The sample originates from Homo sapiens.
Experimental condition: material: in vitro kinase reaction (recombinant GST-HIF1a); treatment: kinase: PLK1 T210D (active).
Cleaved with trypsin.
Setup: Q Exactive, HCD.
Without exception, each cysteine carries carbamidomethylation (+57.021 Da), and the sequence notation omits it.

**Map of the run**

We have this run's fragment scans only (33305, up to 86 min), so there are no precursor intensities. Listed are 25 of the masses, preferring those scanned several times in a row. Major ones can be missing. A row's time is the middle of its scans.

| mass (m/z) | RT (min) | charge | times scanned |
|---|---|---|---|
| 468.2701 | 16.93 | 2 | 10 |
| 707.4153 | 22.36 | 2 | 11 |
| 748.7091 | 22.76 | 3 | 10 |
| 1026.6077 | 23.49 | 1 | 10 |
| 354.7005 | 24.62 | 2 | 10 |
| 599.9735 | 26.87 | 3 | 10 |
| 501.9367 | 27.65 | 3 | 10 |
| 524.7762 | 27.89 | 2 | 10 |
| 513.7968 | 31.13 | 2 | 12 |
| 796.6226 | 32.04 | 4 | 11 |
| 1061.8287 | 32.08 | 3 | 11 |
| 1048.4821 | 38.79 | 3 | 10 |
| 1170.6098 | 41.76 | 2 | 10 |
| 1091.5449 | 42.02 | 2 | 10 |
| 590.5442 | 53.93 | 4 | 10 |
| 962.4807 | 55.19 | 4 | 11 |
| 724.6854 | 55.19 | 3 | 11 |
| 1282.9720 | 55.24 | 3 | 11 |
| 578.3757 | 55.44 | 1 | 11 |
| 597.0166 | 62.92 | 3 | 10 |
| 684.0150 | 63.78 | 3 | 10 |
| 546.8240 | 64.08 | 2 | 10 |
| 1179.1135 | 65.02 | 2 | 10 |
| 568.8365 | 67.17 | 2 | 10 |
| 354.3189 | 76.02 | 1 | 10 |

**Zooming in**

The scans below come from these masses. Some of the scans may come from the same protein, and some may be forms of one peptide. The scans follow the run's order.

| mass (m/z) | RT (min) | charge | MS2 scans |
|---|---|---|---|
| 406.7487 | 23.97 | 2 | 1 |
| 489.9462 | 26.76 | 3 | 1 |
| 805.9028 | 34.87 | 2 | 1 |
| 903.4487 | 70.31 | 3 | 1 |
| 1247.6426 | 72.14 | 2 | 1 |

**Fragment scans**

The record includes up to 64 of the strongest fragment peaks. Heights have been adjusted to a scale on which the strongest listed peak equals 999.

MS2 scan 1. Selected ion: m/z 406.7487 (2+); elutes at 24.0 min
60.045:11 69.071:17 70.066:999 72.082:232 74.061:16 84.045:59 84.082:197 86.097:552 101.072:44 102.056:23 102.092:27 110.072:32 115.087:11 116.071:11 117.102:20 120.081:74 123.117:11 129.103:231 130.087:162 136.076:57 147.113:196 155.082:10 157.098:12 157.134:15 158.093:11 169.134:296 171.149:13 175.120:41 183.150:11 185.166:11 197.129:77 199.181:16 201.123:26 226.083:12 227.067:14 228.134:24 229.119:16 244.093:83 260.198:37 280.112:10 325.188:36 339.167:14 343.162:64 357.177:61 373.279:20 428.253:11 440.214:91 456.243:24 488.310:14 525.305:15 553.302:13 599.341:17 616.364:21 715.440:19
Plausible peptides:
1) PVQDLIK - 0.85
Interpreted peaks:
147.113  y_1
260.198  y_2
373.279  y_3
488.310  y_4
616.364  y_5
715.440  y_6
197.129  b_2
325.188  b_3
440.214  b_4
553.302  b_5
129.103  y_1-H2O
130.087  y_1-NH3
599.341  y_5-NH3
169.134  a_2
525.305  a_5
201.123  internal-DL-CO
228.134  internal-VQ
229.119  internal-DL
244.093  internal-QD
343.162  internal-VQD
357.177  internal-QDL
456.243  internal-VQDL
70.066  imm(P)
72.082  imm(V)
84.045  imm(Q-NH3)
84.082  imm(K-NH3)
86.097  imm(L/I)
101.072  imm(Q)

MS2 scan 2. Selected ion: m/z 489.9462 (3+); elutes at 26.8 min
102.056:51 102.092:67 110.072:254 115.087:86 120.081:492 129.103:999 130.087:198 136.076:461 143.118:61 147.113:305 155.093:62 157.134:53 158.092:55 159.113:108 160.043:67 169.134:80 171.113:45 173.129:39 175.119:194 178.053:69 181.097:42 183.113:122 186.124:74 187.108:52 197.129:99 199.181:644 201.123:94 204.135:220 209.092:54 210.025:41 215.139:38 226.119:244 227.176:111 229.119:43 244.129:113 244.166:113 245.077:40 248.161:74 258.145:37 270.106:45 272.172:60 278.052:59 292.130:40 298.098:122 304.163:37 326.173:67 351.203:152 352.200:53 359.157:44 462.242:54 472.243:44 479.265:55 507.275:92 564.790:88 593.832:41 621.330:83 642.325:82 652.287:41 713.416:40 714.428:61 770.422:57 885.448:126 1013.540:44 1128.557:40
Plausible peptides:
1) LILDKDKYQFGK - 0.99
Interpreted peaks:
147.113  y_1
204.135  y_2
351.203  y_3
479.265  y_4
642.325  y_5
770.422  y_6
885.448  y_7
1013.540  y_8
507.275  y_8++
564.790  y_9++
621.330  y_10++
227.176  b_2
129.103  y_1-H2O
130.087  y_1-NH3
186.124  y_2-H2O
187.108  y_2-NH3
199.181  a_2
201.123  internal-LD-CO
229.119  internal-LD
244.129  internal-DK
292.130  internal-YQ
359.157  internal-DKD
472.243  internal-LDKD
120.081  imm(F)
136.076  imm(Y)

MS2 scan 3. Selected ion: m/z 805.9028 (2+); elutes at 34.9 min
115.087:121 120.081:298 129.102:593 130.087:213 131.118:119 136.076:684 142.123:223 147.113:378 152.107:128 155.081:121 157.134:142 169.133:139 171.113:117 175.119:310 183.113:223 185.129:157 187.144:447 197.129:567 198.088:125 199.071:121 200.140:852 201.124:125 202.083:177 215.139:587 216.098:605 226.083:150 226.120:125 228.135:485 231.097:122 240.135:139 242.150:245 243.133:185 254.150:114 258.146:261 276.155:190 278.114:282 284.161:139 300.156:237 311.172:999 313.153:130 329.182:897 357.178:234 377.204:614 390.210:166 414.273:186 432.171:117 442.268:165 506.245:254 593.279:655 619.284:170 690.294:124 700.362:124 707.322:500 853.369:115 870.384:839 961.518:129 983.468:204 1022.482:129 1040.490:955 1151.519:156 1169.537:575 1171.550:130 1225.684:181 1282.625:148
Plausible peptides:
1) LTNLEGIYNSETEK - 0.99
Interpreted peaks:
147.113  y_1
276.155  y_2
377.204  y_3
506.245  y_4
593.279  y_5
707.322  y_6
870.384  y_7
983.468  y_8
1040.490  y_9
1169.537  y_10
1282.625  y_11
215.139  b_2
329.182  b_3
442.268  b_4
129.102  y_1-H2O
130.087  y_1-NH3
258.146  y_2-H2O
690.294  y_6-NH3
1022.482  y_9-H2O
1151.519  y_10-H2O
197.129  b_2-H2O
311.172  b_3-H2O
187.144  a_2
414.273  a_4
171.113  internal-GI
198.088  internal-TN-H2O
200.140  internal-NL-CO
202.083  internal-NS
216.098  internal-TN
228.135  internal-NL
231.097  internal-ET
243.133  internal-LE
278.114  internal-YN
300.156  internal-LEG
357.178  internal-NLE
432.171  internal-NSET
136.076  imm(Y)

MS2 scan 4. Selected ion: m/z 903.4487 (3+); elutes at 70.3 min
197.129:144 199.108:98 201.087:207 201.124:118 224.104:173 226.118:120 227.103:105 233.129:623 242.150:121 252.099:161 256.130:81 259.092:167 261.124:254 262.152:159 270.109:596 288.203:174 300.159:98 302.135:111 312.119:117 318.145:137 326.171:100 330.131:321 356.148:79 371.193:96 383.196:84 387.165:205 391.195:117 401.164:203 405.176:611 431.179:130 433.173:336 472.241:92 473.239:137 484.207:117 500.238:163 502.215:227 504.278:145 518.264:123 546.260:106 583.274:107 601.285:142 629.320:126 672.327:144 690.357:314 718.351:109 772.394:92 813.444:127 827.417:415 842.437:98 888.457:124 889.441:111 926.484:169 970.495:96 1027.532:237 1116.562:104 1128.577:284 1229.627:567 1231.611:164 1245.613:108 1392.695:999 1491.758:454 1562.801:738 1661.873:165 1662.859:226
Plausible peptides:
1) DGPYITAEEAVAVYTTTVHWLESR - 0.99
Interpreted peaks:
262.152  y_2
391.195  y_3
504.278  y_4
690.357  y_5
827.417  y_6
926.484  y_7
1027.532  y_8
1128.577  y_9
1229.627  y_10
1392.695  y_11
1491.758  y_12
1562.801  y_13
1661.873  y_14
270.109  b_3
433.173  b_4
546.260  b_5
252.099  b_3-H2O
405.176  a_4
518.264  a_5
201.087  internal-AE
201.124  internal-TV
233.129  internal-PY-CO
242.150  internal-AVA
259.092  internal-EE
261.124  internal-PY
300.159  internal-EAV
302.135  internal-TAE
312.119  internal-AEE-H2O
318.145  internal-GPY
330.131  internal-AEE
371.193  internal-EAVA
431.179  internal-TAEE

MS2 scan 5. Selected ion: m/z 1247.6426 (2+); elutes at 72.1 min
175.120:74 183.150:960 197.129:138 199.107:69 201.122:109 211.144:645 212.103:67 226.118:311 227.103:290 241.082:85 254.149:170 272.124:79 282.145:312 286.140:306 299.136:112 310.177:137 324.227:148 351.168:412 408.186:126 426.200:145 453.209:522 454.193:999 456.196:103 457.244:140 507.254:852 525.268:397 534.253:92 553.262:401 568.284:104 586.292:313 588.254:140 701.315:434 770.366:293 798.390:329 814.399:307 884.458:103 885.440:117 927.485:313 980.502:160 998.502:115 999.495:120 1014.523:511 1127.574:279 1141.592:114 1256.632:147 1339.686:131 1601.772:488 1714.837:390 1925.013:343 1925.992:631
Plausible peptides: unknown
Part of the spectrum fits: QGLNGVPILSEEELSLLDEFYK, 2+, precursor 1247.14. Ions: y_2 310.177, y_3 457.244, y_4 586.292, y_5 701.315, y_6 814.399, y_7 927.485, y_14 1714.837

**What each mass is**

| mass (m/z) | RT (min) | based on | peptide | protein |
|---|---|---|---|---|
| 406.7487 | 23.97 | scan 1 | PVQDLIK | - |
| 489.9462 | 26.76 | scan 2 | LILDKDKYQFGK | MYO5A |
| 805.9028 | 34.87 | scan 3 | LTNLEGIYNSETEK | MYO5A |
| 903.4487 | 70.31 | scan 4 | DGPYITAEEAVAVYTTTVHWLESR | PRPF8 |
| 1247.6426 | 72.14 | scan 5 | unassigned | - |

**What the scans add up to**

- Scans 2 and 3: 2 peptides of Unconventional myosin-Va (MYO5A, Q9Y4I1). These scans cover residues 734-745 and 950-963 of its 1855 residues.